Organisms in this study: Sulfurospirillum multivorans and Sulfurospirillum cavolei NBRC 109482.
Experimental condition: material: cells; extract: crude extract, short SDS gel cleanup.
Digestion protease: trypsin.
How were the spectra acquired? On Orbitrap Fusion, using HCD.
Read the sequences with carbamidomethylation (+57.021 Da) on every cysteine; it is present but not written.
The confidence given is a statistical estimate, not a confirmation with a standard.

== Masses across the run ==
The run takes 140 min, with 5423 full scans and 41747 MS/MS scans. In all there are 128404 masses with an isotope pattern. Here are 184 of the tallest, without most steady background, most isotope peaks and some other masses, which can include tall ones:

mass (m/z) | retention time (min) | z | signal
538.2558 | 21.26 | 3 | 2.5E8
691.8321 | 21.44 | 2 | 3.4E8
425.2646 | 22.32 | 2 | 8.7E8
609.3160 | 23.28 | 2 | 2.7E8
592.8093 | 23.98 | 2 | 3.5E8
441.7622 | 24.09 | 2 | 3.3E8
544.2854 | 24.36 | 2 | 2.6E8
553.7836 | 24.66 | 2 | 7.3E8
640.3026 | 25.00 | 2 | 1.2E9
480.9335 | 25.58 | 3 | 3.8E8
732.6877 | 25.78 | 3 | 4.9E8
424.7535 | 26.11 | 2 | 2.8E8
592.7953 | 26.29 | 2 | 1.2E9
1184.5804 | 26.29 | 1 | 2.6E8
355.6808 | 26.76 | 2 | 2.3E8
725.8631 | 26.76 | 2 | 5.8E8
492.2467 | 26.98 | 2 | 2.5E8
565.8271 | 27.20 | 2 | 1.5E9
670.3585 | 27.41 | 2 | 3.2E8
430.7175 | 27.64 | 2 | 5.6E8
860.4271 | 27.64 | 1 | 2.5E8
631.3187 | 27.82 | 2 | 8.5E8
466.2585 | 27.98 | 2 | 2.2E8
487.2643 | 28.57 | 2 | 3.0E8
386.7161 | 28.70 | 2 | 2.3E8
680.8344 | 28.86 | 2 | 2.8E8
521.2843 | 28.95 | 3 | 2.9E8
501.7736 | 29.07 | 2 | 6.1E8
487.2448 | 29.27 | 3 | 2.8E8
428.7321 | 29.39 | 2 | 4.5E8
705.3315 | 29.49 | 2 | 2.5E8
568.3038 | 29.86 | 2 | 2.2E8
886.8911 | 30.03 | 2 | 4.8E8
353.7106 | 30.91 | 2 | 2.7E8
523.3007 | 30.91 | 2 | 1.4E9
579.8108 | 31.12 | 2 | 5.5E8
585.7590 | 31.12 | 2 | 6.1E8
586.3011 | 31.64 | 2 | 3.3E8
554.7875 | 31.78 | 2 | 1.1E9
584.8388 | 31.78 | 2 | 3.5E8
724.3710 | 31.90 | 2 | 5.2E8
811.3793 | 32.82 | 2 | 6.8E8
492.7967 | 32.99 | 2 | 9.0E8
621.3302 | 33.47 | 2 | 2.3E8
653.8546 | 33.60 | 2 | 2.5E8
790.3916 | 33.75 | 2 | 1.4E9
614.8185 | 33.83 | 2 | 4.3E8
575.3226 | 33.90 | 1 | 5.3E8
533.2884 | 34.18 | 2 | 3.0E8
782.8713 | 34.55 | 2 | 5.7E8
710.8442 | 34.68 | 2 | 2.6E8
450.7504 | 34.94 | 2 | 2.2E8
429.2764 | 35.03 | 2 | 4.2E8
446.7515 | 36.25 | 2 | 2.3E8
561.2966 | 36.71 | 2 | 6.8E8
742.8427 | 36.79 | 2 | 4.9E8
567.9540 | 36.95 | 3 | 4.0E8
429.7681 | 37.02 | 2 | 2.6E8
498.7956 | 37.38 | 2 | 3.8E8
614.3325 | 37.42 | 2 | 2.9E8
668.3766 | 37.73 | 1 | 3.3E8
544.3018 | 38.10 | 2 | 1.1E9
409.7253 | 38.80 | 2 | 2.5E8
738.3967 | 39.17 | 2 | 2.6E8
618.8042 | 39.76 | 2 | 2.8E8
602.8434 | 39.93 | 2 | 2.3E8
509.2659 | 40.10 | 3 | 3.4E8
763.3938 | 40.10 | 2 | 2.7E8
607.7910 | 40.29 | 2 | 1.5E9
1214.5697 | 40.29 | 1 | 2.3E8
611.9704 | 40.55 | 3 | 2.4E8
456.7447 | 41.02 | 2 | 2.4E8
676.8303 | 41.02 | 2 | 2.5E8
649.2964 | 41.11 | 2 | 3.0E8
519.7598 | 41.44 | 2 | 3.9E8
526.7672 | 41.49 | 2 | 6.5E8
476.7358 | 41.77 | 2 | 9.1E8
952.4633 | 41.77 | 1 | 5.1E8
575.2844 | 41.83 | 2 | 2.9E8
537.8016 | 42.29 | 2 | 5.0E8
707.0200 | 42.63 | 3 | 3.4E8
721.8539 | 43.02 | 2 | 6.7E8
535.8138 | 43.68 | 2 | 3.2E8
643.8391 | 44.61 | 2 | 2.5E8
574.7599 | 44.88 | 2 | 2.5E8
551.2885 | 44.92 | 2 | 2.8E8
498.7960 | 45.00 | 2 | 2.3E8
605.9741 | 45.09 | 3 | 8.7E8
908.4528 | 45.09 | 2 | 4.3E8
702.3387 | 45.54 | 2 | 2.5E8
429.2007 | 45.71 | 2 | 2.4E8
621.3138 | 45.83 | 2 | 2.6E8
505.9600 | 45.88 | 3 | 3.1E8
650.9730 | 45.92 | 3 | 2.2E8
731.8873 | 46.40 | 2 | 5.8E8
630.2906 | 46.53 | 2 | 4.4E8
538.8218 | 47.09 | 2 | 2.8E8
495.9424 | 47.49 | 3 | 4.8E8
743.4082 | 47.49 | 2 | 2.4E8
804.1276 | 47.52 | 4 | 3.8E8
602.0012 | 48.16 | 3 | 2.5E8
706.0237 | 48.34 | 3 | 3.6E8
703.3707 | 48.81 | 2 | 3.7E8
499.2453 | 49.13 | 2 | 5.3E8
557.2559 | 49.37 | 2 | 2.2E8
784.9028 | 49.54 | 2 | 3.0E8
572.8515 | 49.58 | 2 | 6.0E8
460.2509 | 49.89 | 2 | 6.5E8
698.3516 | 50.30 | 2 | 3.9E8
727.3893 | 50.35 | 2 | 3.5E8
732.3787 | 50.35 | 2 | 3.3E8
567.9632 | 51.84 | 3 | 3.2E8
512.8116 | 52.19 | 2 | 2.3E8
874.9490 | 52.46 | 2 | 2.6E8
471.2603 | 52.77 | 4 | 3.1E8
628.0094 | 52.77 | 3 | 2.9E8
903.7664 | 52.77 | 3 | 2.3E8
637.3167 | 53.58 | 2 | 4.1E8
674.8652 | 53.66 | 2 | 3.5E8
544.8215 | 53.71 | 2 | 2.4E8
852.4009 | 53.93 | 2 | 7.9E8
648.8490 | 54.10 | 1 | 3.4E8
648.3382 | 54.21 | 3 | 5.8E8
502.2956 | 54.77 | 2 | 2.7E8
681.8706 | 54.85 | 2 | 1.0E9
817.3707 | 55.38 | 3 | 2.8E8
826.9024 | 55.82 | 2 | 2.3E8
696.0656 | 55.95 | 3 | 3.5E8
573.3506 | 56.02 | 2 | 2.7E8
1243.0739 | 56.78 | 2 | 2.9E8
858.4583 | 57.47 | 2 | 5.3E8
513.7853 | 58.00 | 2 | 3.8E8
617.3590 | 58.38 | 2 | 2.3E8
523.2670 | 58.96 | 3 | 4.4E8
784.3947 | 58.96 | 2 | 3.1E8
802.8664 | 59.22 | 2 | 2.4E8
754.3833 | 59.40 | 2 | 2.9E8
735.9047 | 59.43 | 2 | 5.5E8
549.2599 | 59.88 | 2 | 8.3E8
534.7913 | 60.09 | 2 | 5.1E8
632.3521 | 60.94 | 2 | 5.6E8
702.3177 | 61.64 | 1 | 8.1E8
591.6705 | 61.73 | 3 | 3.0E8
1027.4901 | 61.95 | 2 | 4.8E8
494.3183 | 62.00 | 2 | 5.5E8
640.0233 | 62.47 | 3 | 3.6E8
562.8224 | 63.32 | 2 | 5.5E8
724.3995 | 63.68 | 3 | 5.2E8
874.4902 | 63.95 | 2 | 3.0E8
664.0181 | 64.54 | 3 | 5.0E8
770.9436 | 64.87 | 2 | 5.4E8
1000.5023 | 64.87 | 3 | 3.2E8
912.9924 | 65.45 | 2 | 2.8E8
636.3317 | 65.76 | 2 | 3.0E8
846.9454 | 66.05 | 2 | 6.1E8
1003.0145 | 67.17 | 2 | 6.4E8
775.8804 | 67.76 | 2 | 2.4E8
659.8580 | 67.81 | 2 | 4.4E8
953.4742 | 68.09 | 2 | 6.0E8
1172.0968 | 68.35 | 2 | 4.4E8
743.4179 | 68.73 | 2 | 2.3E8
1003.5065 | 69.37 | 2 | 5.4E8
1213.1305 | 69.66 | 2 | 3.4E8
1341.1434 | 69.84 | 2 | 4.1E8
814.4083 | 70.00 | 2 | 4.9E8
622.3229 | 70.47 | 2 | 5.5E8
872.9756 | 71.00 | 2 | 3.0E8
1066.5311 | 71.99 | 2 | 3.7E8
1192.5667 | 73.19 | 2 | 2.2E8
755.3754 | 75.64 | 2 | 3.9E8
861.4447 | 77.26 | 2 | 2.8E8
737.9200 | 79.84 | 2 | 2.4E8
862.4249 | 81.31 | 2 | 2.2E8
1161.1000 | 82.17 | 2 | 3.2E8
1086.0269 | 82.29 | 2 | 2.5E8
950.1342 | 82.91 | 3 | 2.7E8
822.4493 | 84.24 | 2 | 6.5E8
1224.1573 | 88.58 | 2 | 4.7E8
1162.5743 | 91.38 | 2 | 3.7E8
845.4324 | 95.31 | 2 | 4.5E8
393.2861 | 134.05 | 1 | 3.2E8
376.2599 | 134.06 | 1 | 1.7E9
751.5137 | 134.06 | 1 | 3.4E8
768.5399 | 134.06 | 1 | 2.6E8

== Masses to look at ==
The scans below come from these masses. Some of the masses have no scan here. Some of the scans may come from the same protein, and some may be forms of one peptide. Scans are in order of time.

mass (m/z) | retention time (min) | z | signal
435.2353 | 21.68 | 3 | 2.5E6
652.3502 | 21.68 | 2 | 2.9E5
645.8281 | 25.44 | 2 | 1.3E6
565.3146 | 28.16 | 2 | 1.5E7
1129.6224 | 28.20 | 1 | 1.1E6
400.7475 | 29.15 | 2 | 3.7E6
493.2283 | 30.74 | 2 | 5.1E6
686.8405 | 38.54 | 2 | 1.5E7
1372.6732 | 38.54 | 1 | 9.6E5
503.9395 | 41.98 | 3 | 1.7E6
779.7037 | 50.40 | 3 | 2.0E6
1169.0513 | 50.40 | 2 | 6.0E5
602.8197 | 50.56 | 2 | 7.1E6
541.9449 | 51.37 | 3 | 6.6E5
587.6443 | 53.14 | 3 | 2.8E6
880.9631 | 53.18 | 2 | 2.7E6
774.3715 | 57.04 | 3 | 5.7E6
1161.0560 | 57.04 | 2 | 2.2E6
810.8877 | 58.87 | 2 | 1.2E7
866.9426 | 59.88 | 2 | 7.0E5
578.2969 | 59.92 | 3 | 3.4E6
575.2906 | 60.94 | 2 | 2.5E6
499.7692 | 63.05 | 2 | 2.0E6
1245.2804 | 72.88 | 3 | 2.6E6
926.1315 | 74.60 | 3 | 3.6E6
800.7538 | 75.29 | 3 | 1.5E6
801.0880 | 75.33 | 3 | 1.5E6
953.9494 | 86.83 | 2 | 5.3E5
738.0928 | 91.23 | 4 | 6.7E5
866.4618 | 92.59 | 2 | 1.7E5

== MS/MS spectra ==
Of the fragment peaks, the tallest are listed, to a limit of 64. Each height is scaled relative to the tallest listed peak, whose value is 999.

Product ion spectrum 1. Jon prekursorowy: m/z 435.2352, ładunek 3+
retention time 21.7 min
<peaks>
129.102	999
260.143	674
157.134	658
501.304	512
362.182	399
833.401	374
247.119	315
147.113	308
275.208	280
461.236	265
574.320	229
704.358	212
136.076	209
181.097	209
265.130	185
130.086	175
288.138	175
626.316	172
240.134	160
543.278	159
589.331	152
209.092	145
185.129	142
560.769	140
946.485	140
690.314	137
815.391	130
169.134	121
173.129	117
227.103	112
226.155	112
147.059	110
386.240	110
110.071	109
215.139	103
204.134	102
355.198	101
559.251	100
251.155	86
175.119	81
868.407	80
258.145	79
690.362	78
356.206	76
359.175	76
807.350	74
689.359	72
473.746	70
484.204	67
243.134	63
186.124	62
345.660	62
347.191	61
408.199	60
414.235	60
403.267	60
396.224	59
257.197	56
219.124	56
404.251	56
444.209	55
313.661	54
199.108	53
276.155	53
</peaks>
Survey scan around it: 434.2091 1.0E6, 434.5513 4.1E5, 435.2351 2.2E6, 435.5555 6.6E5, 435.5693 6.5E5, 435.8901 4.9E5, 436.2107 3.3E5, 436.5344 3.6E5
First choice: DGKLEM[+15.9949]IPEKK (prob. 99%)
From: Formate dehydrogenase, subunit alpha FdhA (fdhA2, A0AA86E0M0)
What each peak is:
* 147.113 = y1
* 275.208 = y2
* 404.251 = y3
* 501.304 = y4
* 251.155 = y4++
* 414.235 = b4
* 543.278 = b5
* 690.314 = b6
* 345.660 = b6++
* 129.102 = y1-H2O
* 130.086 = y1-NH3
* 257.197 = y2-H2O
* 386.240 = y3-H2O
* 396.224 = b4-H2O
* 199.108 = b4-NH3++
* 626.316 = b6-CH4SO

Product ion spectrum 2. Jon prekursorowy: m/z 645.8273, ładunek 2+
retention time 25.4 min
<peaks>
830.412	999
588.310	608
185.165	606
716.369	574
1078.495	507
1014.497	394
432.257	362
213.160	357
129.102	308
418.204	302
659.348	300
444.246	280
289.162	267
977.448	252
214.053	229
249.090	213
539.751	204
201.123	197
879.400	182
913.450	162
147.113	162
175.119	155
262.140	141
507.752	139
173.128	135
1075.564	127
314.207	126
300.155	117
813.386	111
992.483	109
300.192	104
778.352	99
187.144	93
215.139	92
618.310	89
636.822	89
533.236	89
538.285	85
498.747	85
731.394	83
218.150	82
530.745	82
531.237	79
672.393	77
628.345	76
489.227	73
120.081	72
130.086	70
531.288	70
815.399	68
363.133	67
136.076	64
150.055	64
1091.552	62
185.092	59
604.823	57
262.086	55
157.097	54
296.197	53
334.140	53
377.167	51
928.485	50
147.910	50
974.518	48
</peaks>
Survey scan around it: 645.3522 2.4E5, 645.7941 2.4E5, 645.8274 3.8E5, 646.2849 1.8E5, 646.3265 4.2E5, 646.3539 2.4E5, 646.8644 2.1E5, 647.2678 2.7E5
First choice: LVTM[+15.9949]NGAGIENR (prob. 99%)
From: Formate dehydrogenase, subunit alpha FdhA (fdhA2, A0AA86E0M0)
What each peak is:
* 175.119 = y1
* 289.162 = y2
* 418.204 = y3
* 531.288 = y4
* 588.310 = y5
* 659.348 = y6
* 716.369 = y7
* 830.412 = y8
* 977.448 = y9
* 489.227 = y9++
* 1078.495 = y10
* 539.751 = y10++
* 213.160 = b2
* 314.207 = b3
* 813.386 = y8-NH3
* 913.450 = y9-CH4SO
* 1014.497 = y10-CH4SO
* 507.752 = y10-CH4SO++
* 530.745 = y10-H2O++
* 531.237 = y10-NH3++
* 296.197 = b3-H2O
* 185.165 = a2
* 636.822 = prec-H2O++
* 173.128 = int VT-CO
* 201.123 = int VT
* 249.090 = int TM[+15.9949]
* 262.086 = int M[+15.9949]N
* 300.155 = int GIE
* 363.133 = int TM[+15.9949]N
Apparently also in the isolation window: ITTDKIIQDDK/2 at m/z 645.35, with y1 147.113, b2 215.139, y2 262.140, y3 377.167, y5 618.310, b6 672.393, y6 731.394, y8 974.518, y9 1075.564

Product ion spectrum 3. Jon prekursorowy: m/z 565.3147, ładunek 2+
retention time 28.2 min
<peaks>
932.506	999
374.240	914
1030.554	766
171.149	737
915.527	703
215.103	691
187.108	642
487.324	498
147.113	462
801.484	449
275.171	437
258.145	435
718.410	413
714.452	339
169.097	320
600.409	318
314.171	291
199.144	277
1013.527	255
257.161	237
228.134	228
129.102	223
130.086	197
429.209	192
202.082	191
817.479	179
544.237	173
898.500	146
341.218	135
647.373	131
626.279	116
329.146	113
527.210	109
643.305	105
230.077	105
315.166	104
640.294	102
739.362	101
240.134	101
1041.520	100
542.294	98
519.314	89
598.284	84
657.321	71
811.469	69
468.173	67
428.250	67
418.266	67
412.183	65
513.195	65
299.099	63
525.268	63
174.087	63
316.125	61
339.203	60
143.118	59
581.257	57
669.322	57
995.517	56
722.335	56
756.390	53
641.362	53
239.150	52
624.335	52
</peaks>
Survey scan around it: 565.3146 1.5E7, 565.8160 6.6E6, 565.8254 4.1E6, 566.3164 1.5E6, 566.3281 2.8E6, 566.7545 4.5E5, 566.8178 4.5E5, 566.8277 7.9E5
First choice: VDNSNLIVQK (prob. 99%)
From: Formate dehydrogenase, subunit alpha FdhA (fdhA2, A0AA86E0M0)
What each peak is:
* 147.113 = y1
* 275.171 = y2
* 374.240 = y3
* 487.324 = y4
* 600.409 = y5
* 714.452 = y6
* 801.484 = y7
* 915.527 = y8
* 1030.554 = y9
* 215.103 = b2
* 329.146 = b3
* 643.305 = b6
* 756.390 = b7
* 129.102 = y1-H2O
* 130.086 = y1-NH3
* 257.161 = y2-H2O
* 258.145 = y2-NH3
* 898.500 = y8-NH3
* 1013.527 = y9-NH3
* 513.195 = b5-NH3
* 626.279 = b6-NH3
* 739.362 = b7-NH3
* 187.108 = a2
* 174.087 = int NS-CO
* 202.082 = int NS
* 228.134 = int NL
* 230.077 = int DN
* 315.166 = int SNL
* 316.125 = int NSN
* 341.218 = int NLI
* 428.250 = int SNLI
* 429.209 = int NSNL
Apparently also in the isolation window: VVDVAQTTAVK/2 at m/z 565.82, with b2 199.144, b3 314.171, y4 418.266, y5 519.314, y6 647.373, y7 718.410, y8 817.479, y9 932.506

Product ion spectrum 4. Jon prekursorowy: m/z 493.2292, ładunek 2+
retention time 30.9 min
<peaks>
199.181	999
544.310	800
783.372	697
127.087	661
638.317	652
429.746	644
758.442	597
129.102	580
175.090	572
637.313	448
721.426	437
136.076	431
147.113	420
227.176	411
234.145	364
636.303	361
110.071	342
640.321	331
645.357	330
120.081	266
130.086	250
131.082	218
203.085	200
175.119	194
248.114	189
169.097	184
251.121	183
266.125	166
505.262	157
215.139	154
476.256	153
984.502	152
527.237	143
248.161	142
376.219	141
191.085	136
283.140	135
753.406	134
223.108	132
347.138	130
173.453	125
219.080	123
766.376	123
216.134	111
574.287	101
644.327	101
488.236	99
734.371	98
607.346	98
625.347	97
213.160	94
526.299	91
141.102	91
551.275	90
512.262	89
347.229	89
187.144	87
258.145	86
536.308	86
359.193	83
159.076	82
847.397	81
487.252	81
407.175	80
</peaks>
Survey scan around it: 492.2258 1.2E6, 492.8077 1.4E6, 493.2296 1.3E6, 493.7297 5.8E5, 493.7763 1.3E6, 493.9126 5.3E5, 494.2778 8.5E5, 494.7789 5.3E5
First choice: AMFMQETK (prob. 99%)
From: Formate dehydrogenase, subunit alpha FdhA (fdhA2, A0AA86E0M0)
What each peak is:
* 147.113 = y1
* 248.161 = y2
* 505.262 = y4
* 636.303 = y5
* 783.372 = y6
* 203.085 = b2
* 129.102 = y1-H2O
* 130.086 = y1-NH3
* 359.193 = y3-H2O
* 487.252 = y4-H2O
* 488.236 = y4-NH3
* 175.090 = a2
* 407.175 = int FMQ
* 120.081 = immonium F
Apparently also in the isolation window: LIITPATQK/2 at m/z 492.81, with b2 227.176, y3 376.219, y5 544.310, y6 645.357, y7 758.442

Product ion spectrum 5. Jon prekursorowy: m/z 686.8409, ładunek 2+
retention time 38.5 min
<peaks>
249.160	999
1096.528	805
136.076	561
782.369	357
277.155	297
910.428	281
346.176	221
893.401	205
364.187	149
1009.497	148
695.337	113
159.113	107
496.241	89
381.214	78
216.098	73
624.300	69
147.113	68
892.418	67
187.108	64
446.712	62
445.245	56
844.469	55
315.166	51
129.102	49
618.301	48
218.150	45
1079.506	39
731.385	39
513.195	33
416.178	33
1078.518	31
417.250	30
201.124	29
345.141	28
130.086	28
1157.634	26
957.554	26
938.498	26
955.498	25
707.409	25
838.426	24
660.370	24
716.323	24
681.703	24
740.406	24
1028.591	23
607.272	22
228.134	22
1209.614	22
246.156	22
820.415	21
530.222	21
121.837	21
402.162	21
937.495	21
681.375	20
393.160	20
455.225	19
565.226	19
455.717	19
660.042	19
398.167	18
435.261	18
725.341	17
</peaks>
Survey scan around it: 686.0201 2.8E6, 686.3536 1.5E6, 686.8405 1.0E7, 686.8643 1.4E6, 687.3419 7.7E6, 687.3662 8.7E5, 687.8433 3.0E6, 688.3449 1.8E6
First choice: YISVQSAQDYAK (prob. 99%)
From: Formate dehydrogenase, subunit alpha FdhA (fdhA2, A0AA86E0M0)
What each peak is:
* 147.113 = y1
* 218.150 = y2
* 381.214 = y3
* 496.241 = y4
* 624.300 = y5
* 695.337 = y6
* 782.369 = y7
* 910.428 = y8
* 455.717 = y8++
* 1009.497 = y9
* 1096.528 = y10
* 1209.614 = y11
* 277.155 = b2
* 364.187 = b3
* 129.102 = y1-H2O
* 130.086 = y1-NH3
* 201.124 = y2-NH3
* 607.272 = y5-NH3
* 892.418 = y8-H2O
* 893.401 = y8-NH3
* 446.712 = y8-H2O++
* 1078.518 = y10-H2O
* 1079.506 = y10-NH3
* 346.176 = b3-H2O
* 445.245 = b4-H2O
* 249.160 = a2
* 159.113 = int SV-CO
* 187.108 = int SV
* 216.098 = int QS
* 228.134 = int VQ
* 315.166 = int SVQ
* 402.162 = int SAQD
* 136.076 = immonium Y
Apparently also in the isolation window: MALHNASLVYSQTNAHAVK/3 at m/z 685.69, with b7 725.341, y7 740.406, b8 838.426, b9 937.495, y9 955.498

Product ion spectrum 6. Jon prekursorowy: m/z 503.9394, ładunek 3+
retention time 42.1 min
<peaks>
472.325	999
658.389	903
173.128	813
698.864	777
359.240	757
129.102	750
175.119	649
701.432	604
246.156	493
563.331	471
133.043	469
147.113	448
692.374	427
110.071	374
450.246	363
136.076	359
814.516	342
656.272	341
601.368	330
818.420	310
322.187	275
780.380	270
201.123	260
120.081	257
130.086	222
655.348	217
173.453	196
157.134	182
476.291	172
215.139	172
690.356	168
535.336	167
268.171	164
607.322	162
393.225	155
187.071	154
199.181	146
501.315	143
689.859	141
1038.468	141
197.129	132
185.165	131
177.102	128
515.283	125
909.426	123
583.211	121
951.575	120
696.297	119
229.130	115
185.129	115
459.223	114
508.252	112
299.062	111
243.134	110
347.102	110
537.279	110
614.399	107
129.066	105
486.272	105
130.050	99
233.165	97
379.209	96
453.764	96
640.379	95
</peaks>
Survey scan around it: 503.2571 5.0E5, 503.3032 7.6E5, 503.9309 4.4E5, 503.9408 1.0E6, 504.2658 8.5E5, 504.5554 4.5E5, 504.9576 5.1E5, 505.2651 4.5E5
First choice: ISNEDHLSINVIR (prob. 99%)
From: Bifunctional uridylyltransferase/uridylyl-removing enzyme (glnD, A0AA86DYS6)
What each peak is:
* 175.119 = y1
* 501.315 = y4
* 614.399 = y5
* 701.432 = y6
* 814.516 = y7
* 951.575 = y8
* 476.291 = y8++
* 655.348 = y11++
* 698.864 = y12++
* 201.123 = b2
* 696.297 = b6
* 689.859 = y12-H2O++
* 690.356 = y12-NH3++
* 173.128 = a2
* 110.071 = immonium H

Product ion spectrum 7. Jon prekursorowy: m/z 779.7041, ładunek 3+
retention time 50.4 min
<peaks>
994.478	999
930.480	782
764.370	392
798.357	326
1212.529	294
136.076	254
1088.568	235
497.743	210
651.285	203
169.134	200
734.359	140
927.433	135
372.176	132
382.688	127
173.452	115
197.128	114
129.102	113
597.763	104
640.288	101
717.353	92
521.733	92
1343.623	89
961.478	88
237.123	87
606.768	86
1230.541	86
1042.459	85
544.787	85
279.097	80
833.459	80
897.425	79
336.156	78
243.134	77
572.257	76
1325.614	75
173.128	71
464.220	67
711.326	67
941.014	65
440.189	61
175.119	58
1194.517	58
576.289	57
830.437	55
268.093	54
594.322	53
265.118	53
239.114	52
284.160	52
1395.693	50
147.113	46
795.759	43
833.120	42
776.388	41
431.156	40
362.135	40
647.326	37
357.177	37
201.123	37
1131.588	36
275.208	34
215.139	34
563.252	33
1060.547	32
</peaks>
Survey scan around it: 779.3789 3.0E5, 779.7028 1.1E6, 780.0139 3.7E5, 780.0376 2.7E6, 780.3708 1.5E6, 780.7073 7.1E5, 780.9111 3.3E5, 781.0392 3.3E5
First choice: THGGSPNLYDTSIPVSAGGM[+15.9949]GFR (prob. 99%)
From: Formate dehydrogenase, subunit alpha FdhA (fdhA2, A0AA86E0M0)
What each peak is:
* 175.119 = y1
* 640.288 = y6
* 711.326 = y7
* 798.357 = y8
* 897.425 = y9
* 994.478 = y10
* 497.743 = y10++
* 239.114 = b2
* 440.189 = b5
* 651.285 = b7
* 764.370 = b8
* 382.688 = b8++
* 927.433 = b9
* 464.220 = b9++
* 1042.459 = b10
* 521.733 = b10++
* 572.257 = b11++
* 1230.541 = b12
* 1343.623 = b13
* 576.289 = y6-CH4SO
* 647.326 = y7-CH4SO
* 734.359 = y8-CH4SO
* 930.480 = y10-CH4SO
* 563.252 = b11-H2O++
* 1212.529 = b12-H2O
* 606.768 = b12-H2O++
* 1325.614 = b13-H2O
* 169.134 = int PV-CO
* 173.128 = int SI-CO
* 197.128 = int PV
* 201.123 = int SI
* 279.097 = int YD
* 284.160 = int PVS
* 136.076 = immonium Y

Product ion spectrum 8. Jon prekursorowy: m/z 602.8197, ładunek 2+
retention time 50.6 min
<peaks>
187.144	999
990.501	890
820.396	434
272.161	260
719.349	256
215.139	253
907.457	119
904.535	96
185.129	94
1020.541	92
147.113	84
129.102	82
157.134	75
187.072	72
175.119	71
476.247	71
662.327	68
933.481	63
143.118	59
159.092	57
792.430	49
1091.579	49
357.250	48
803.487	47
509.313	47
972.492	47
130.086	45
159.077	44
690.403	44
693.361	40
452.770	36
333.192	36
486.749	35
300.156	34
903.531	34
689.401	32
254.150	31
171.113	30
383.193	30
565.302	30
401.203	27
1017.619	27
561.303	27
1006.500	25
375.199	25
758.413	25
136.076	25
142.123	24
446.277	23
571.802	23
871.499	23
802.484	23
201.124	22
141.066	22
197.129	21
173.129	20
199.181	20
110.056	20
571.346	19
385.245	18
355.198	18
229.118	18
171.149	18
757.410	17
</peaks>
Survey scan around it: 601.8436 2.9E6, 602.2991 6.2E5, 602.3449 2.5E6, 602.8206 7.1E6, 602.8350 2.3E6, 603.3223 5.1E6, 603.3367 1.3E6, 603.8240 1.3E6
First choice: TIGLTGWTAER (prob. 99%)
From: Formate dehydrogenase, subunit alpha FdhA (fdhA2, A0AA86E0M0)
What each peak is:
* 175.119 = y1
* 375.199 = y3
* 476.247 = y4
* 662.327 = y5
* 719.349 = y6
* 820.396 = y7
* 933.481 = y8
* 990.501 = y9
* 215.139 = b2
* 272.161 = b3
* 385.245 = b4
* 972.492 = y9-H2O
* 486.749 = y9-H2O++
* 197.129 = b2-H2O
* 254.150 = b3-H2O
* 187.144 = a2
* 357.250 = a4
* 141.066 = int TG-H2O
* 143.118 = int IG-CO
* 159.077 = int TG
* 171.113 = int IG
* 159.092 = immonium W
Apparently also in the isolation window: IAIDVQSSMLK/2 at m/z 602.83, with y1 147.113, b2 185.129, y5 565.302, y6 693.361, y7 792.430, y8 907.457, y9 1020.541, y10 1091.579

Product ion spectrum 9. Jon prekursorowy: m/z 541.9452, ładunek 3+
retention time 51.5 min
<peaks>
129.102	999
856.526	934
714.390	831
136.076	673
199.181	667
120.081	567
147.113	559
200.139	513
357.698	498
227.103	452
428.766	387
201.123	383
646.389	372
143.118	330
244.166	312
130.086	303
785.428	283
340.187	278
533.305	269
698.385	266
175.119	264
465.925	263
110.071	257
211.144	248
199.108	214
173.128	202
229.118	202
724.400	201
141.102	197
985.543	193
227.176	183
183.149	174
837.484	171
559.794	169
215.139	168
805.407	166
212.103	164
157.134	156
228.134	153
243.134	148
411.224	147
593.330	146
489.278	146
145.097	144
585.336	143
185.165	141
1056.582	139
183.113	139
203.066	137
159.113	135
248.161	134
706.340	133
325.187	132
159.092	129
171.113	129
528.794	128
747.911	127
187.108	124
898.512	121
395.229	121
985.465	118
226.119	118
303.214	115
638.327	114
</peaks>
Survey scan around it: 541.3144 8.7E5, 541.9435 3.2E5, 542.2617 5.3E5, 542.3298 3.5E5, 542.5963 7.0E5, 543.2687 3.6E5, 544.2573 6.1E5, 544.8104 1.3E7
First choice: none found

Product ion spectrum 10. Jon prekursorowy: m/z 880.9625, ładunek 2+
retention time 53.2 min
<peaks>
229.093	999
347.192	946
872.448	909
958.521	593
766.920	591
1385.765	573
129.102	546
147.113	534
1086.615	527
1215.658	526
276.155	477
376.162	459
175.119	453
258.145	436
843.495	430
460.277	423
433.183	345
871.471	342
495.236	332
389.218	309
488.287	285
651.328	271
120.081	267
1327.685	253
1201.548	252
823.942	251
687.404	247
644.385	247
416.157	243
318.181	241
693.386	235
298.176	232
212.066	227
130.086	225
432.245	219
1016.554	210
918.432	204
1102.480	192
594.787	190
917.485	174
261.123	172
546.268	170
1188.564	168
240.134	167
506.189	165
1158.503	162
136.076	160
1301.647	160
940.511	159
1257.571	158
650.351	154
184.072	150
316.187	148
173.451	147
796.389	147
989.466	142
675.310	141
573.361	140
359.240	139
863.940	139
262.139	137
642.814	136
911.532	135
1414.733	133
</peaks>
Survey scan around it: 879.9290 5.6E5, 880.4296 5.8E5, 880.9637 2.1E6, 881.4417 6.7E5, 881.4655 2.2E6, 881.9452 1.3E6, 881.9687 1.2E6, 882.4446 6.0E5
First choice: NNFGLEKDGVNLLAEK (prob. 99%)
From: Formate dehydrogenase, subunit alpha FdhA (fdhA2, A0AA86E0M0)
What each peak is:
* 147.113 = y1
* 276.155 = y2
* 347.192 = y3
* 460.277 = y4
* 573.361 = y5
* 687.404 = y6
* 843.495 = y8
* 958.521 = y9
* 1086.615 = y10
* 1215.658 = y11
* 1385.765 = y13
* 693.386 = y13++
* 766.920 = y14++
* 823.942 = y15++
* 229.093 = b2
* 376.162 = b3
* 433.183 = b4
* 546.268 = b5
* 675.310 = b6
* 918.432 = b8
* 1188.564 = b11
* 594.787 = b11++
* 1301.647 = b12
* 651.328 = b12++
* 1414.733 = b13
* 129.102 = y1-H2O
* 130.086 = y1-NH3
* 258.145 = y2-H2O
* 940.511 = y9-H2O
* 212.066 = b2-NH3
* 416.157 = b4-NH3
* 642.814 = b12-NH3++
* 872.448 = prec-NH3++
* 120.081 = immonium F
Apparently also in the isolation window: GIFAVVADDDDREAIR/2 at m/z 881.44, with y1 175.119, b3 318.181, y3 359.240, b4 389.218, b5 488.287, y5 644.385, y8 989.466

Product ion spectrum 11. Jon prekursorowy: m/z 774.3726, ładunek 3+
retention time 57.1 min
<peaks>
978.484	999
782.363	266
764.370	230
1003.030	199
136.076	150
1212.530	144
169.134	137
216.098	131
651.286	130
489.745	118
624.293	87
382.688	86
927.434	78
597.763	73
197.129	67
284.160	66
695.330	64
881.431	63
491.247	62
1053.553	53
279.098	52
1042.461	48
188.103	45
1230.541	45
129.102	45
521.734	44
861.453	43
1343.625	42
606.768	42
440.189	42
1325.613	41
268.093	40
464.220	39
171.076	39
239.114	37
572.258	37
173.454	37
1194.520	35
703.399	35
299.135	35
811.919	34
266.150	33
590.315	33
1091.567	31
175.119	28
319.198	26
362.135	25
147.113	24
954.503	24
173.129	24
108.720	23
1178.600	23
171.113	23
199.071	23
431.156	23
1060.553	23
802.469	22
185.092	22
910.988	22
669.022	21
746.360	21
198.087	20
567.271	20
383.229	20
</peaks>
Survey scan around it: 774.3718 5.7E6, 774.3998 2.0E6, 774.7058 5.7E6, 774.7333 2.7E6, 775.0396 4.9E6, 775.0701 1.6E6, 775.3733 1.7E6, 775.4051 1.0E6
Compared with scan 7, this peptide measures about 15.99 Da lighter. Shared peaks include scan 7's b9, b9++, b10, b10++, b11++, b12, b13 and y1. Moved by the same mass: scan 7's y6 to 624.293, y7 to 695.330, y8 to 782.363, y9 to 881.431, y10 to 978.484.
First choice: THGGSPNLYDTSIPVSAGGMGFR (prob. 99%)
From: Formate dehydrogenase, subunit alpha FdhA (fdhA2, A0AA86E0M0)
What each peak is:
* 175.119 = y1
* 567.271 = y5
* 624.293 = y6
* 695.330 = y7
* 782.363 = y8
* 881.431 = y9
* 978.484 = y10
* 489.745 = y10++
* 1091.567 = y11
* 1178.600 = y12
* 239.114 = b2
* 440.189 = b5
* 651.286 = b7
* 764.370 = b8
* 382.688 = b8++
* 927.434 = b9
* 464.220 = b9++
* 1042.461 = b10
* 521.734 = b10++
* 572.258 = b11++
* 1230.541 = b12
* 1343.625 = b13
* 746.360 = b8-H2O
* 1212.530 = b12-H2O
* 606.768 = b12-H2O++
* 1325.613 = b13-H2O
* 169.134 = int PV-CO
* 185.092 = int SP
* 197.129 = int PV
* 266.150 = int PVS-H2O
* 279.098 = int YD
* 284.160 = int PVS
* 299.135 = int SPN
* 136.076 = immonium Y
Apparently also in the isolation window: NTTPSVVAFTDKEEVLVGDTAK/3 at m/z 774.40, with y1 147.113, b2 216.098, y3 319.198, y5 491.247, y6 590.315, y7 703.399, y8 802.469, y10 1060.553

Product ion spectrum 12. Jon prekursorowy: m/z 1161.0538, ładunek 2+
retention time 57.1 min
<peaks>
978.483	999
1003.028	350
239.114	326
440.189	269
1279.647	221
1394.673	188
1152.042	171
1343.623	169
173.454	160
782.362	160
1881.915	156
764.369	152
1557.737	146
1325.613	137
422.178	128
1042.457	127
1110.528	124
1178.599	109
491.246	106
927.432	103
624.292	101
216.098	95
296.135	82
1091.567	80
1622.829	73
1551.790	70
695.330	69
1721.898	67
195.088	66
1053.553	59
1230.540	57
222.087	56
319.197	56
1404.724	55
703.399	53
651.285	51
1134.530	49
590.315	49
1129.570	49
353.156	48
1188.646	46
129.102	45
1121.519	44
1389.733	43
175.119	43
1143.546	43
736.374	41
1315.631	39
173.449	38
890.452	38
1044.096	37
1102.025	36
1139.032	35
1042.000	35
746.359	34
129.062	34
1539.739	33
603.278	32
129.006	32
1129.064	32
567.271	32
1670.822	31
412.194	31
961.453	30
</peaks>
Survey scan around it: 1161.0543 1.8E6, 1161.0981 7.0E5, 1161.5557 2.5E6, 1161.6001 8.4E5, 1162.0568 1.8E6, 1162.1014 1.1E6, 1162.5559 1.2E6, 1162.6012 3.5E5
Same neutral mass as scan 11, in a different charge state and at about the same time. Recurring here: scan 11's y1, y5, y6, y7, y8, y10, y11 and y12.
First choice: THGGSPNLYDTSIPVSAGGMGFR (prob. 99%)
From: Formate dehydrogenase, subunit alpha FdhA (fdhA2, A0AA86E0M0)
What each peak is:
* 175.119 = y1
* 567.271 = y5
* 624.292 = y6
* 695.330 = y7
* 782.362 = y8
* 978.483 = y10
* 1091.567 = y11
* 1178.599 = y12
* 1279.647 = y13
* 1394.673 = y14
* 1557.737 = y15
* 1670.822 = y16
* 1881.915 = y18
* 1042.000 = y21++
* 1110.528 = y22++
* 239.114 = b2
* 296.135 = b3
* 353.156 = b4
* 440.189 = b5
* 651.285 = b7
* 764.369 = b8
* 927.432 = b9
* 1042.457 = b10
* 1230.540 = b12
* 1343.623 = b13
* 1539.739 = b15
* 961.453 = y10-NH3
* 1102.025 = y22-NH3++
* 422.178 = b5-H2O
* 746.359 = b8-H2O
* 1325.613 = b13-H2O
* 412.194 = a5
* 736.374 = a8
* 1315.631 = a13
* 1152.042 = prec-H2O++
* 195.088 = int HG
* 603.278 = int PNLYD
Apparently also in the isolation window: NTTPSVVAFTDKEEVLVGDTAK/2 at m/z 1161.10, with b2 216.098, y3 319.197, y5 491.246, y6 590.315, y7 703.399, y11 1188.646, y13 1404.724, y14 1551.790, y15 1622.829, y16 1721.898

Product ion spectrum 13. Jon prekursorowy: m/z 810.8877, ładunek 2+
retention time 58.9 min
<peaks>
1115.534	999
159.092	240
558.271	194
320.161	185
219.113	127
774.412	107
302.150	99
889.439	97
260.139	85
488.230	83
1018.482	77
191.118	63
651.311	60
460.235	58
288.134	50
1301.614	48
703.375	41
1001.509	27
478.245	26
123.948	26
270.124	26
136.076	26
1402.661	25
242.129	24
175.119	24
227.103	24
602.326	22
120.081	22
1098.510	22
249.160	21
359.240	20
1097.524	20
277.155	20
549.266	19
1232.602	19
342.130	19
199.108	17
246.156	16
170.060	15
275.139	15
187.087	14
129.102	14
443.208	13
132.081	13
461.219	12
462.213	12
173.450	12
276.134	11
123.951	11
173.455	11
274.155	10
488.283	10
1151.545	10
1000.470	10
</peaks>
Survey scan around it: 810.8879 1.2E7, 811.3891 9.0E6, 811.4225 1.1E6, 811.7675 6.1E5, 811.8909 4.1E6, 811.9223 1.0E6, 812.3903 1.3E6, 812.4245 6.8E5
First choice: AFTWPEDATNEIAR (prob. 99%)
From: Formate dehydrogenase, subunit alpha FdhA (fdhA2, A0AA86E0M0)
What each peak is:
* 175.119 = y1
* 246.156 = y2
* 359.240 = y3
* 488.283 = y4
* 602.326 = y5
* 703.375 = y6
* 774.412 = y7
* 889.439 = y8
* 1018.482 = y9
* 1115.534 = y10
* 558.271 = y10++
* 1301.614 = y11
* 651.311 = y11++
* 1402.661 = y12
* 219.113 = b2
* 320.161 = b3
* 1000.470 = y9-H2O
* 1097.524 = y10-H2O
* 1098.510 = y10-NH3
* 549.266 = y10-H2O++
* 302.150 = b3-H2O
* 488.230 = b4-H2O
* 191.118 = a2
* 199.108 = int PE-CO
* 227.103 = int PE
* 260.139 = int TW-CO
* 270.124 = int TW-H2O
* 288.134 = int TW
* 342.130 = int PED
* 120.081 = immonium F
* 159.092 = immonium W

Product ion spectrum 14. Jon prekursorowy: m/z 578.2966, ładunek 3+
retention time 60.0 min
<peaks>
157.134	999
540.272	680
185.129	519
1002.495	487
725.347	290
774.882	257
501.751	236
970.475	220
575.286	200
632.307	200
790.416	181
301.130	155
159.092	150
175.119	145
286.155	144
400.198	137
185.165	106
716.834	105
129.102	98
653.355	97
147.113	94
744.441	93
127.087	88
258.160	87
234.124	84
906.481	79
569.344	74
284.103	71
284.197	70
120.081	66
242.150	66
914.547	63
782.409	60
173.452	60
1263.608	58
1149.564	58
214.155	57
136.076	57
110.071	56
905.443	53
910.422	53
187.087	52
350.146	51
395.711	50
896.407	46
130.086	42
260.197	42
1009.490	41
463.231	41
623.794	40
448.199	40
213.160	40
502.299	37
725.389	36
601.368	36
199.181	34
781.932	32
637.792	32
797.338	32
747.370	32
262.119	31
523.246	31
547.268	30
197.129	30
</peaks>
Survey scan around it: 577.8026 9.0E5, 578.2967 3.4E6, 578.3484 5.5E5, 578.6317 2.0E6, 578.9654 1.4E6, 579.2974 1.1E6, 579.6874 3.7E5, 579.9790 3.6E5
First choice: AIVWNFPDHIPMHR (prob. 99%)
From: Formate dehydrogenase, subunit alpha FdhA (fdhA2, A0AA86E0M0)
What each peak is:
* 175.119 = y1
* 540.272 = y4
* 653.355 = y5
* 790.416 = y6
* 395.711 = y6++
* 905.443 = y7
* 1002.495 = y8
* 501.751 = y8++
* 1149.564 = y9
* 575.286 = y9++
* 1263.608 = y10
* 632.307 = y10++
* 725.347 = y11++
* 774.882 = y12++
* 185.129 = b2
* 284.197 = b3
* 523.246 = y4-NH3
* 623.794 = y10-NH3++
* 716.834 = y11-NH3++
* 157.134 = a2
* 185.165 = int IV-CO
* 213.160 = int IV
* 234.124 = int NF-CO
* 258.160 = int VW-CO
* 262.119 = int NF
* 286.155 = int VW
* 301.130 = int WN
* 350.146 = int PDH
* 400.198 = int VWN
* 448.199 = int WNF
* 463.231 = int PDHI
* 547.268 = int VWNF
* 110.071 = immonium H
* 120.081 = immonium F
* 159.092 = immonium W

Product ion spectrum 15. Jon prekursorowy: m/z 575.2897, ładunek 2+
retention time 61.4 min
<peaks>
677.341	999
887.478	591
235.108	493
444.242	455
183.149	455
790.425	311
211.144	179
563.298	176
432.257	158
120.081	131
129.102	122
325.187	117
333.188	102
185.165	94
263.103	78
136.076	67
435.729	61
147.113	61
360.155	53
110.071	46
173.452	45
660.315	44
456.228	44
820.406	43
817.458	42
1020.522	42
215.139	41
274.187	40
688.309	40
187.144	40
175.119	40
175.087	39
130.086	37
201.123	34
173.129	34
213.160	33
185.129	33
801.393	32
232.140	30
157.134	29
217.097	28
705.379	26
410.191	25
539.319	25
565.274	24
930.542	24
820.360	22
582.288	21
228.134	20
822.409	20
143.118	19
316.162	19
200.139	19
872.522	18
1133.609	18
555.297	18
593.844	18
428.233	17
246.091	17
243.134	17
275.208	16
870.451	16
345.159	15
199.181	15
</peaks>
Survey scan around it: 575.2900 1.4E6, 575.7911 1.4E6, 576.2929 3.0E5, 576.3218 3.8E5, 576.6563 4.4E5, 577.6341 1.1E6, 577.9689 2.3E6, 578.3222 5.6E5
First choice: DFPINMVTGR (prob. 99%)
From: Formate dehydrogenase, subunit alpha FdhA (fdhA2, A0AA86E0M0)
What each peak is:
* 175.119 = y1
* 232.140 = y2
* 333.188 = y3
* 432.257 = y4
* 563.298 = y5
* 677.341 = y6
* 790.425 = y7
* 887.478 = y8
* 444.242 = y8++
* 263.103 = b2
* 360.155 = b3
* 316.162 = y3-NH3
* 660.315 = y6-NH3
* 870.451 = y8-NH3
* 435.729 = y8-NH3++
* 235.108 = a2
* 173.129 = int VT-CO
* 183.149 = int PI-CO
* 200.139 = int IN-CO
* 201.123 = int VT
* 211.144 = int PI
* 228.134 = int IN
* 246.091 = int NM
* 325.187 = int PIN
* 345.159 = int NMV
* 456.228 = int PINM
* 555.297 = int PINMV
* 120.081 = immonium F

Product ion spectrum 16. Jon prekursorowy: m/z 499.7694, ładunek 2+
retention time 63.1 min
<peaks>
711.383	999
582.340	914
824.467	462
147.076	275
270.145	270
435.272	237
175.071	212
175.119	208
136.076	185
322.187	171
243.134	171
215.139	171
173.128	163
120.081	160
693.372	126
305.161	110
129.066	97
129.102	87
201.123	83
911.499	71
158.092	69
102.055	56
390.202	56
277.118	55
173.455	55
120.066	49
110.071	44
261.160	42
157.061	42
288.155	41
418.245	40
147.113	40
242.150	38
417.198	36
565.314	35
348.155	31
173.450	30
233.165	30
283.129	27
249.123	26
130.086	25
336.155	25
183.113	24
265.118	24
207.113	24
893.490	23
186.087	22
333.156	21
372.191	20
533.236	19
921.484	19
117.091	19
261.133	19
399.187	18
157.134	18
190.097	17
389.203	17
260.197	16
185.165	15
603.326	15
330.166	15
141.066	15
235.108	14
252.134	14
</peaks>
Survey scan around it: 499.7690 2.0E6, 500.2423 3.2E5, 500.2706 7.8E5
First choice: SSLEFLFR (prob. 99%)
From: Bifunctional uridylyltransferase/uridylyl-removing enzyme (glnD, A0AA86DYS6)
What each peak is:
* 175.119 = y1
* 322.187 = y2
* 435.272 = y3
* 582.340 = y4
* 711.383 = y5
* 824.467 = y6
* 911.499 = y7
* 175.071 = b2
* 288.155 = b3
* 417.198 = b4
* 158.092 = y1-NH3
* 305.161 = y2-NH3
* 418.245 = y3-NH3
* 565.314 = y4-NH3
* 693.372 = y5-H2O
* 893.490 = y7-H2O
* 157.061 = b2-H2O
* 270.145 = b3-H2O
* 399.187 = b4-H2O
* 147.076 = a2
* 389.203 = a4
* 173.128 = int SL-CO
* 183.113 = int SL-H2O
* 201.123 = int SL
* 215.139 = int LE-CO
* 233.165 = int FL-CO
* 243.134 = int LE
* 249.123 = int EF-CO
* 261.160 = int FL
* 277.118 = int EF
* 330.166 = int SLE
* 372.191 = int LEF-H2O
* 390.202 = int LEF
* 102.055 = immonium E
* 120.081 = immonium F

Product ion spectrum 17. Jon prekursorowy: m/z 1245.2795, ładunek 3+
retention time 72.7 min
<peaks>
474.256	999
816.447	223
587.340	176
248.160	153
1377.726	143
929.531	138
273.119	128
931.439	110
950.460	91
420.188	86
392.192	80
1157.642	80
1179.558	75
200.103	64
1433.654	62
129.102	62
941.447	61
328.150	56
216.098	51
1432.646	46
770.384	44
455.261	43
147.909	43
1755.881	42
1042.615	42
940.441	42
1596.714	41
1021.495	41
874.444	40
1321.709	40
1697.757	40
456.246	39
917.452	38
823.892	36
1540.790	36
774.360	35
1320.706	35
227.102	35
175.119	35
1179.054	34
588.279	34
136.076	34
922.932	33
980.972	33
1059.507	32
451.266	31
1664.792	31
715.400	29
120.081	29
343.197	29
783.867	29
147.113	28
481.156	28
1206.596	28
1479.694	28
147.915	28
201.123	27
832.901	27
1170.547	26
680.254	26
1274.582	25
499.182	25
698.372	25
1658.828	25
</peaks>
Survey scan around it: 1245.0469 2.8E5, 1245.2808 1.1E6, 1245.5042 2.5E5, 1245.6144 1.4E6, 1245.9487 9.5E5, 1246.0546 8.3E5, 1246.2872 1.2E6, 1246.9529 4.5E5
First choice: TGNFPAGTKPYASGESVNTVTNYGYDIITQIPETK (prob. 99%)
From: Formate dehydrogenase, subunit alpha FdhA (fdhA2, A0AA86E0M0)
What each peak is:
* 147.113 = y1
* 248.160 = y2
* 474.256 = y4
* 587.340 = y5
* 715.400 = y6
* 816.447 = y7
* 929.531 = y8
* 1042.615 = y9
* 1157.642 = y10
* 1320.706 = y11
* 1377.726 = y12
* 1540.790 = y13
* 1755.881 = y15
* 273.119 = b3
* 420.188 = b4
* 588.279 = b6
* 874.444 = b9
* 1664.792 = b17
* 832.901 = b17++
* 940.441 = b19++
* 1179.054 = b23++
* 129.102 = y1-H2O
* 456.246 = y4-H2O
* 698.372 = y6-NH3
* 774.360 = b16-H2O++
* 823.892 = b17-H2O++
* 931.439 = b19-H2O++
* 980.972 = b20-H2O++
* 1170.547 = b23-NH3++
* 392.192 = a4
* 201.123 = int TV
* 216.098 = int NT
* 227.102 = int PE
* 328.150 = int PET
* 343.197 = int ITQ
* 455.261 = int PAGTK
* 499.182 = int YGYD
* 120.081 = immonium F
* 136.076 = immonium Y
* 1179.558 = b23++ 13C
* 1321.709 = y11 13C

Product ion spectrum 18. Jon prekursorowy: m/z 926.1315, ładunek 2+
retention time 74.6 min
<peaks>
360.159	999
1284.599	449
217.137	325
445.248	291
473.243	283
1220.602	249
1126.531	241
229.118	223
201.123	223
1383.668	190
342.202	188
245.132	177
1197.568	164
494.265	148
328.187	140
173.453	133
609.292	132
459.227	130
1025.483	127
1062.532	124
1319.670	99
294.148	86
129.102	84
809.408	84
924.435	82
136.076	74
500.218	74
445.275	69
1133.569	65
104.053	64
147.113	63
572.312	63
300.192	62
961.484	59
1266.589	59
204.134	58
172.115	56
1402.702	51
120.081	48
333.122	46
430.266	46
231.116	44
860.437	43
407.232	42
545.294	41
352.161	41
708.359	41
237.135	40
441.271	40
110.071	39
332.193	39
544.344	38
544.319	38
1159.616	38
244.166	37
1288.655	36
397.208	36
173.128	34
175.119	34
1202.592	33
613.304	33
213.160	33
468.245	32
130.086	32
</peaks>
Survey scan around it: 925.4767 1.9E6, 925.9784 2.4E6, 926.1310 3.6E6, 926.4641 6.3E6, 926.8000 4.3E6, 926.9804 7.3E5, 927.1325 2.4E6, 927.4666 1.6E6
First choice: unknown

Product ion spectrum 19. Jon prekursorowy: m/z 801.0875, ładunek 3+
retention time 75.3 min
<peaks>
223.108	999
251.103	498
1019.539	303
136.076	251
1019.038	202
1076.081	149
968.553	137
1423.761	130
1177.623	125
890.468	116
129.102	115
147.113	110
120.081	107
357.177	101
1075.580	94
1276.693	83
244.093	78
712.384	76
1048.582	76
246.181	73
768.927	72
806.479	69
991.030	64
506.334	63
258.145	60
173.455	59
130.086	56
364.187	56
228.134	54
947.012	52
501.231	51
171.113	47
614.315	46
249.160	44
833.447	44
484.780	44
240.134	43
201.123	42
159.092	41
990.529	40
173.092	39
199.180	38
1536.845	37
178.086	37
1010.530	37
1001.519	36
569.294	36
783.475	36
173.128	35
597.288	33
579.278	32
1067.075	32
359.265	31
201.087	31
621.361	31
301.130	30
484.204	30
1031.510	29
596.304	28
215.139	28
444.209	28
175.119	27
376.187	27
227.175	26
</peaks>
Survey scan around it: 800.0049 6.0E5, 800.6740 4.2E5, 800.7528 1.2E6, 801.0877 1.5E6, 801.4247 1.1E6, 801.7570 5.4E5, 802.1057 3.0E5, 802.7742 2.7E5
First choice: SYLGSLNEIFVENQGKDFLVK with an M+1 precursor (prob. 99%)
From: Bifunctional uridylyltransferase/uridylyl-removing enzyme (glnD, A0AA86DYS6)
What each peak is:
* 147.113 = y1
* 246.181 = y2
* 359.265 = y3
* 506.334 = y4
* 621.361 = y5
* 806.479 = y7
* 1048.582 = y9
* 1177.623 = y10
* 1276.693 = y11
* 1423.761 = y12
* 712.384 = y12++
* 1536.845 = y13
* 768.927 = y13++
* 833.447 = y14++
* 890.468 = y15++
* 947.012 = y16++
* 990.529 = y17++
* 1019.038 = y18++
* 1075.580 = y19++
* 251.103 = b2
* 364.187 = b3
* 129.102 = y1-H2O
* 130.086 = y1-NH3
* 1010.530 = y18-NH3++
* 1067.075 = y19-NH3++
* 223.108 = a2
* 171.113 = int LG
* 173.128 = int SL-CO
* 201.123 = int SL
* 228.134 = int LN
* 240.134 = int LGS-H2O
* 244.093 = int NE
* 258.145 = int LGS
* 357.177 = int LNE
* 376.187 = int FVE
* 444.209 = int SLNE
* 120.081 = immonium F
* 136.076 = immonium Y
* 991.030 = y17++ 13C
* 1019.539 = y18++ 13C
* 1076.081 = y19++ 13C

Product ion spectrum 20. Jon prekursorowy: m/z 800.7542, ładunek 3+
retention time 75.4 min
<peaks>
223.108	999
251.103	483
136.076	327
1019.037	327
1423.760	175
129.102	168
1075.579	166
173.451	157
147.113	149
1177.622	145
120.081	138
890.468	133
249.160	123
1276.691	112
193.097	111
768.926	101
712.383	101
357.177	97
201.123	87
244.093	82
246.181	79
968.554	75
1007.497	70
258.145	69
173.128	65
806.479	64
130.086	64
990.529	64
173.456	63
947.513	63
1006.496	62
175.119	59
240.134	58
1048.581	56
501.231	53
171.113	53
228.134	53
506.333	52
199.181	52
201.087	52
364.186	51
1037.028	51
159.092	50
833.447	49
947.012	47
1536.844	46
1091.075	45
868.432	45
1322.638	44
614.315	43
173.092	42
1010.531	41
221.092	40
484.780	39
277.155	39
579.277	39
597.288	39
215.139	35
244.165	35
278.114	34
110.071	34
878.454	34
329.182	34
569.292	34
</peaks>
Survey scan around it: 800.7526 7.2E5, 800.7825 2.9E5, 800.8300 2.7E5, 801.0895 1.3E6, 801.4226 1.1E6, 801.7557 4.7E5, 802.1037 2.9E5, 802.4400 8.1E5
First choice: SYLGSLNEIFVENQGKDFLVK (prob. 99%)
From: Bifunctional uridylyltransferase/uridylyl-removing enzyme (glnD, A0AA86DYS6)
What each peak is:
* 147.113 = y1
* 246.181 = y2
* 506.333 = y4
* 806.479 = y7
* 1048.581 = y9
* 1177.622 = y10
* 1276.691 = y11
* 1423.760 = y12
* 712.383 = y12++
* 1536.844 = y13
* 768.926 = y13++
* 833.447 = y14++
* 890.468 = y15++
* 947.012 = y16++
* 990.529 = y17++
* 1019.037 = y18++
* 1075.579 = y19++
* 251.103 = b2
* 364.186 = b3
* 129.102 = y1-H2O
* 130.086 = y1-NH3
* 1010.531 = y18-NH3++
* 223.108 = a2
* 171.113 = int LG
* 173.128 = int SL-CO
* 201.123 = int SL
* 228.134 = int LN
* 240.134 = int LGS-H2O
* 244.093 = int NE
* 249.160 = int YL-CO
* 258.145 = int LGS
* 277.155 = int YL
* 357.177 = int LNE
* 120.081 = immonium F
* 136.076 = immonium Y
* 947.513 = y16++ 13C

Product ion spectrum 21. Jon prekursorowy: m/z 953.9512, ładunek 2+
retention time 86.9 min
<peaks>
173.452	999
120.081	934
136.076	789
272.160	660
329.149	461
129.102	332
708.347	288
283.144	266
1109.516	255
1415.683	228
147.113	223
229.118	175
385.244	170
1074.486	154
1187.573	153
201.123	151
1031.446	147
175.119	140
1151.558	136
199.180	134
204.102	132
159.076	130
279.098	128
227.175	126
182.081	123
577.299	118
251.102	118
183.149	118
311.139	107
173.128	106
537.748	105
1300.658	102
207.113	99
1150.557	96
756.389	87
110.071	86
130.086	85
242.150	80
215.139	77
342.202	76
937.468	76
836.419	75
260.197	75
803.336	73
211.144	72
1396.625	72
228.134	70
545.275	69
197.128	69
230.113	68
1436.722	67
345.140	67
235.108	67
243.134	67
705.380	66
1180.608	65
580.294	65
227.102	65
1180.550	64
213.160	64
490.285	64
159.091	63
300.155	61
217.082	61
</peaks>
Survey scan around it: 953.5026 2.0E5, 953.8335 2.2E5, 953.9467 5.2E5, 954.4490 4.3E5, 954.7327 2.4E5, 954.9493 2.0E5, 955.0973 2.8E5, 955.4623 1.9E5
First choice: TGLLCDNGKDILDYFY (prob. 99%)
From: Bifunctional uridylyltransferase/uridylyl-removing enzyme (glnD, A0AA86DYS6)
What each peak is:
* 182.081 = y1
* 329.149 = y2
* 159.076 = b2
* 272.160 = b3
* 385.244 = b4
* 545.275 = b5
* 1074.486 = b10
* 537.748 = b10++
* 1187.573 = b11
* 1300.658 = b12
* 1415.683 = b13
* 708.347 = b13++
* 311.139 = y2-H2O
* 199.180 = int LL-CO
* 201.123 = int DI-CO
* 227.175 = int LL
* 229.118 = int DI
* 251.102 = int DY-CO
* 279.098 = int DY
* 342.202 = int DIL
* 120.081 = immonium F
* 136.076 = immonium Y

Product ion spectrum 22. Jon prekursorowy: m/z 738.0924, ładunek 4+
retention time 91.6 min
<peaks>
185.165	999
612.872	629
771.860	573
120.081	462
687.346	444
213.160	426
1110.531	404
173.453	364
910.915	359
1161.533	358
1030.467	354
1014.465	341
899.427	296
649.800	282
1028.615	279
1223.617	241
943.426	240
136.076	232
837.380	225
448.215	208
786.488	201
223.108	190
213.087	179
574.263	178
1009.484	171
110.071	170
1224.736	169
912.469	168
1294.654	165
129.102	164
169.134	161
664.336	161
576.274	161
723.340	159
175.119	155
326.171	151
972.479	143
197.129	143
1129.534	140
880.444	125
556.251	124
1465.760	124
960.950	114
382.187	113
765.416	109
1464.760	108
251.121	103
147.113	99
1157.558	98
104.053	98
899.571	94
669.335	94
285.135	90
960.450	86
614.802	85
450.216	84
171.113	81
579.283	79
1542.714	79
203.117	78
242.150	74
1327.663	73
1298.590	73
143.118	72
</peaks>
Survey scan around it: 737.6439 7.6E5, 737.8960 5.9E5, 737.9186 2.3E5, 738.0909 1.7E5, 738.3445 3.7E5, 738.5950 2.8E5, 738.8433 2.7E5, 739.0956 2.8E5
First choice: YSHSVLPDMVFMPFHFAGYFQGTDR (prob. 99%)
From: Formate dehydrogenase, subunit alpha FdhA (fdhA2, A0AA86E0M0)
What each peak is:
* 175.119 = y1
* 448.215 = y4
* 576.274 = y5
* 723.340 = y6
* 943.426 = y8
* 1014.465 = y9
* 1161.533 = y10
* 1298.590 = y11
* 649.800 = y11++
* 1542.714 = y13
* 771.860 = y13++
* 837.380 = y14++
* 910.915 = y15++
* 960.450 = y16++
* 574.263 = b5
* 687.346 = b6
* 899.427 = b8
* 450.216 = b8++
* 1030.467 = b9
* 1129.534 = b10
* 556.251 = b5-H2O
* 669.335 = b6-H2O
* 223.108 = a2
* 185.165 = int VL-CO
* 213.087 = int PD
* 213.160 = int VL
* 285.135 = int FH
* 326.171 = int LPD
* 382.187 = int PFH
* 104.053 = immonium M
* 110.071 = immonium H
* 120.081 = immonium F
* 136.076 = immonium Y
* 960.950 = y16++ 13C

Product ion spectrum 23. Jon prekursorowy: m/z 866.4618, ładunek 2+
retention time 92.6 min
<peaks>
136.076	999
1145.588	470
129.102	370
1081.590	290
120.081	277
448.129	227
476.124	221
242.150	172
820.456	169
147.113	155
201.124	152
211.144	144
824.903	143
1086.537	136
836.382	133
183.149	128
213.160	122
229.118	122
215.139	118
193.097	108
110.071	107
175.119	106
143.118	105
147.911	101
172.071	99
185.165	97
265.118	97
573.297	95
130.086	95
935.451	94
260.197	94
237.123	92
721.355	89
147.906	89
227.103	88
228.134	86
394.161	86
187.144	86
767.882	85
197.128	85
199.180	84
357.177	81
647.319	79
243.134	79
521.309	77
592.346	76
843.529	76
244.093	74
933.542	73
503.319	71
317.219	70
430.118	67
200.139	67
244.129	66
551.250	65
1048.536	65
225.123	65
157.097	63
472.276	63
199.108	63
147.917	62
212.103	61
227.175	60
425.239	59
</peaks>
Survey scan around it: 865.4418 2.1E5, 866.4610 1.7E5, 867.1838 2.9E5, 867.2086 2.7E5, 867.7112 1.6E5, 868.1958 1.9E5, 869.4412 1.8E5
First choice: unassigned

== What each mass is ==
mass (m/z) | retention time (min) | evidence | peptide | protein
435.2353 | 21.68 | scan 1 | DGKLEM[+15.9949]IPEKK | fdhA2
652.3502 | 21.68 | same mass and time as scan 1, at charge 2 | DGKLEM[+15.9949]IPEKK | fdhA2
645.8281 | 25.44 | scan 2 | LVTM[+15.9949]NGAGIENR | fdhA2
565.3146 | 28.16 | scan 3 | VDNSNLIVQK | fdhA2
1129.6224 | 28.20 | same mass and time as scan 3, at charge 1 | VDNSNLIVQK | fdhA2
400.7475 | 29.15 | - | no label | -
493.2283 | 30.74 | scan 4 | AMFMQETK | fdhA2
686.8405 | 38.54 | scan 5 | YISVQSAQDYAK | fdhA2
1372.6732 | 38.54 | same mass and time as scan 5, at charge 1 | YISVQSAQDYAK | fdhA2
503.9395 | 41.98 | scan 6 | ISNEDHLSINVIR | glnD
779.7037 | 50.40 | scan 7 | THGGSPNLYDTSIPVSAGGM[+15.9949]GFR | fdhA2
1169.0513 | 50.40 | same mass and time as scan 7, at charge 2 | THGGSPNLYDTSIPVSAGGM[+15.9949]GFR | fdhA2
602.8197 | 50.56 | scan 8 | TIGLTGWTAER | fdhA2
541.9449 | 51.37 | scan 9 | no label | -
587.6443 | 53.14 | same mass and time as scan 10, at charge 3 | NNFGLEKDGVNLLAEK | fdhA2
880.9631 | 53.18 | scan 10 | NNFGLEKDGVNLLAEK | fdhA2
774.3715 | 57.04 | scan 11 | THGGSPNLYDTSIPVSAGGMGFR | fdhA2
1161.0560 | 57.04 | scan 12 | THGGSPNLYDTSIPVSAGGMGFR | fdhA2
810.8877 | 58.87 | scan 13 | AFTWPEDATNEIAR | fdhA2
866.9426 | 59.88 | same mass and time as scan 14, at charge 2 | AIVWNFPDHIPMHR | fdhA2
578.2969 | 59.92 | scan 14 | AIVWNFPDHIPMHR | fdhA2
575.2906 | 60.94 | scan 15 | DFPINMVTGR | fdhA2
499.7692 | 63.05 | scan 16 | SSLEFLFR | glnD
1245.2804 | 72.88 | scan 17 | TGNFPAGTKPYASGESVNTVTNYGYDIITQIPETK | fdhA2
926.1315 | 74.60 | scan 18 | no label | -
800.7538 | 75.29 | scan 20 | SYLGSLNEIFVENQGKDFLVK | glnD
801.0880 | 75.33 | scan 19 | SYLGSLNEIFVENQGKDFLVK with an M+1 precursor | glnD
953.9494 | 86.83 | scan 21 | TGLLCDNGKDILDYFY | glnD
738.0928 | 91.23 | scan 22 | YSHSVLPDMVFMPFHFAGYFQGTDR | fdhA2
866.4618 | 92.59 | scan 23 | no label | -

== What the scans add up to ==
- Scans 1, 2, 3, 4, 5, 7, 8, 10, 11, 12, 13, 14, 15, 17 and 22: 13 peptides of Formate dehydrogenase, subunit alpha FdhA (fdhA2, A0AA86E0M0). These scans cover residues 571-603, 607-617, 654-692, 735-744, 760-773, 803-836 and 884-943 of its 952 residues.
- Scans 6, 16, 19, 20 and 21: 4 peptides of Bifunctional uridylyltransferase/uridylyl-removing enzyme (glnD, A0AA86DYS6). These scans cover residues 30-50, 256-263, 680-692 and 826-841 of its 841 residues.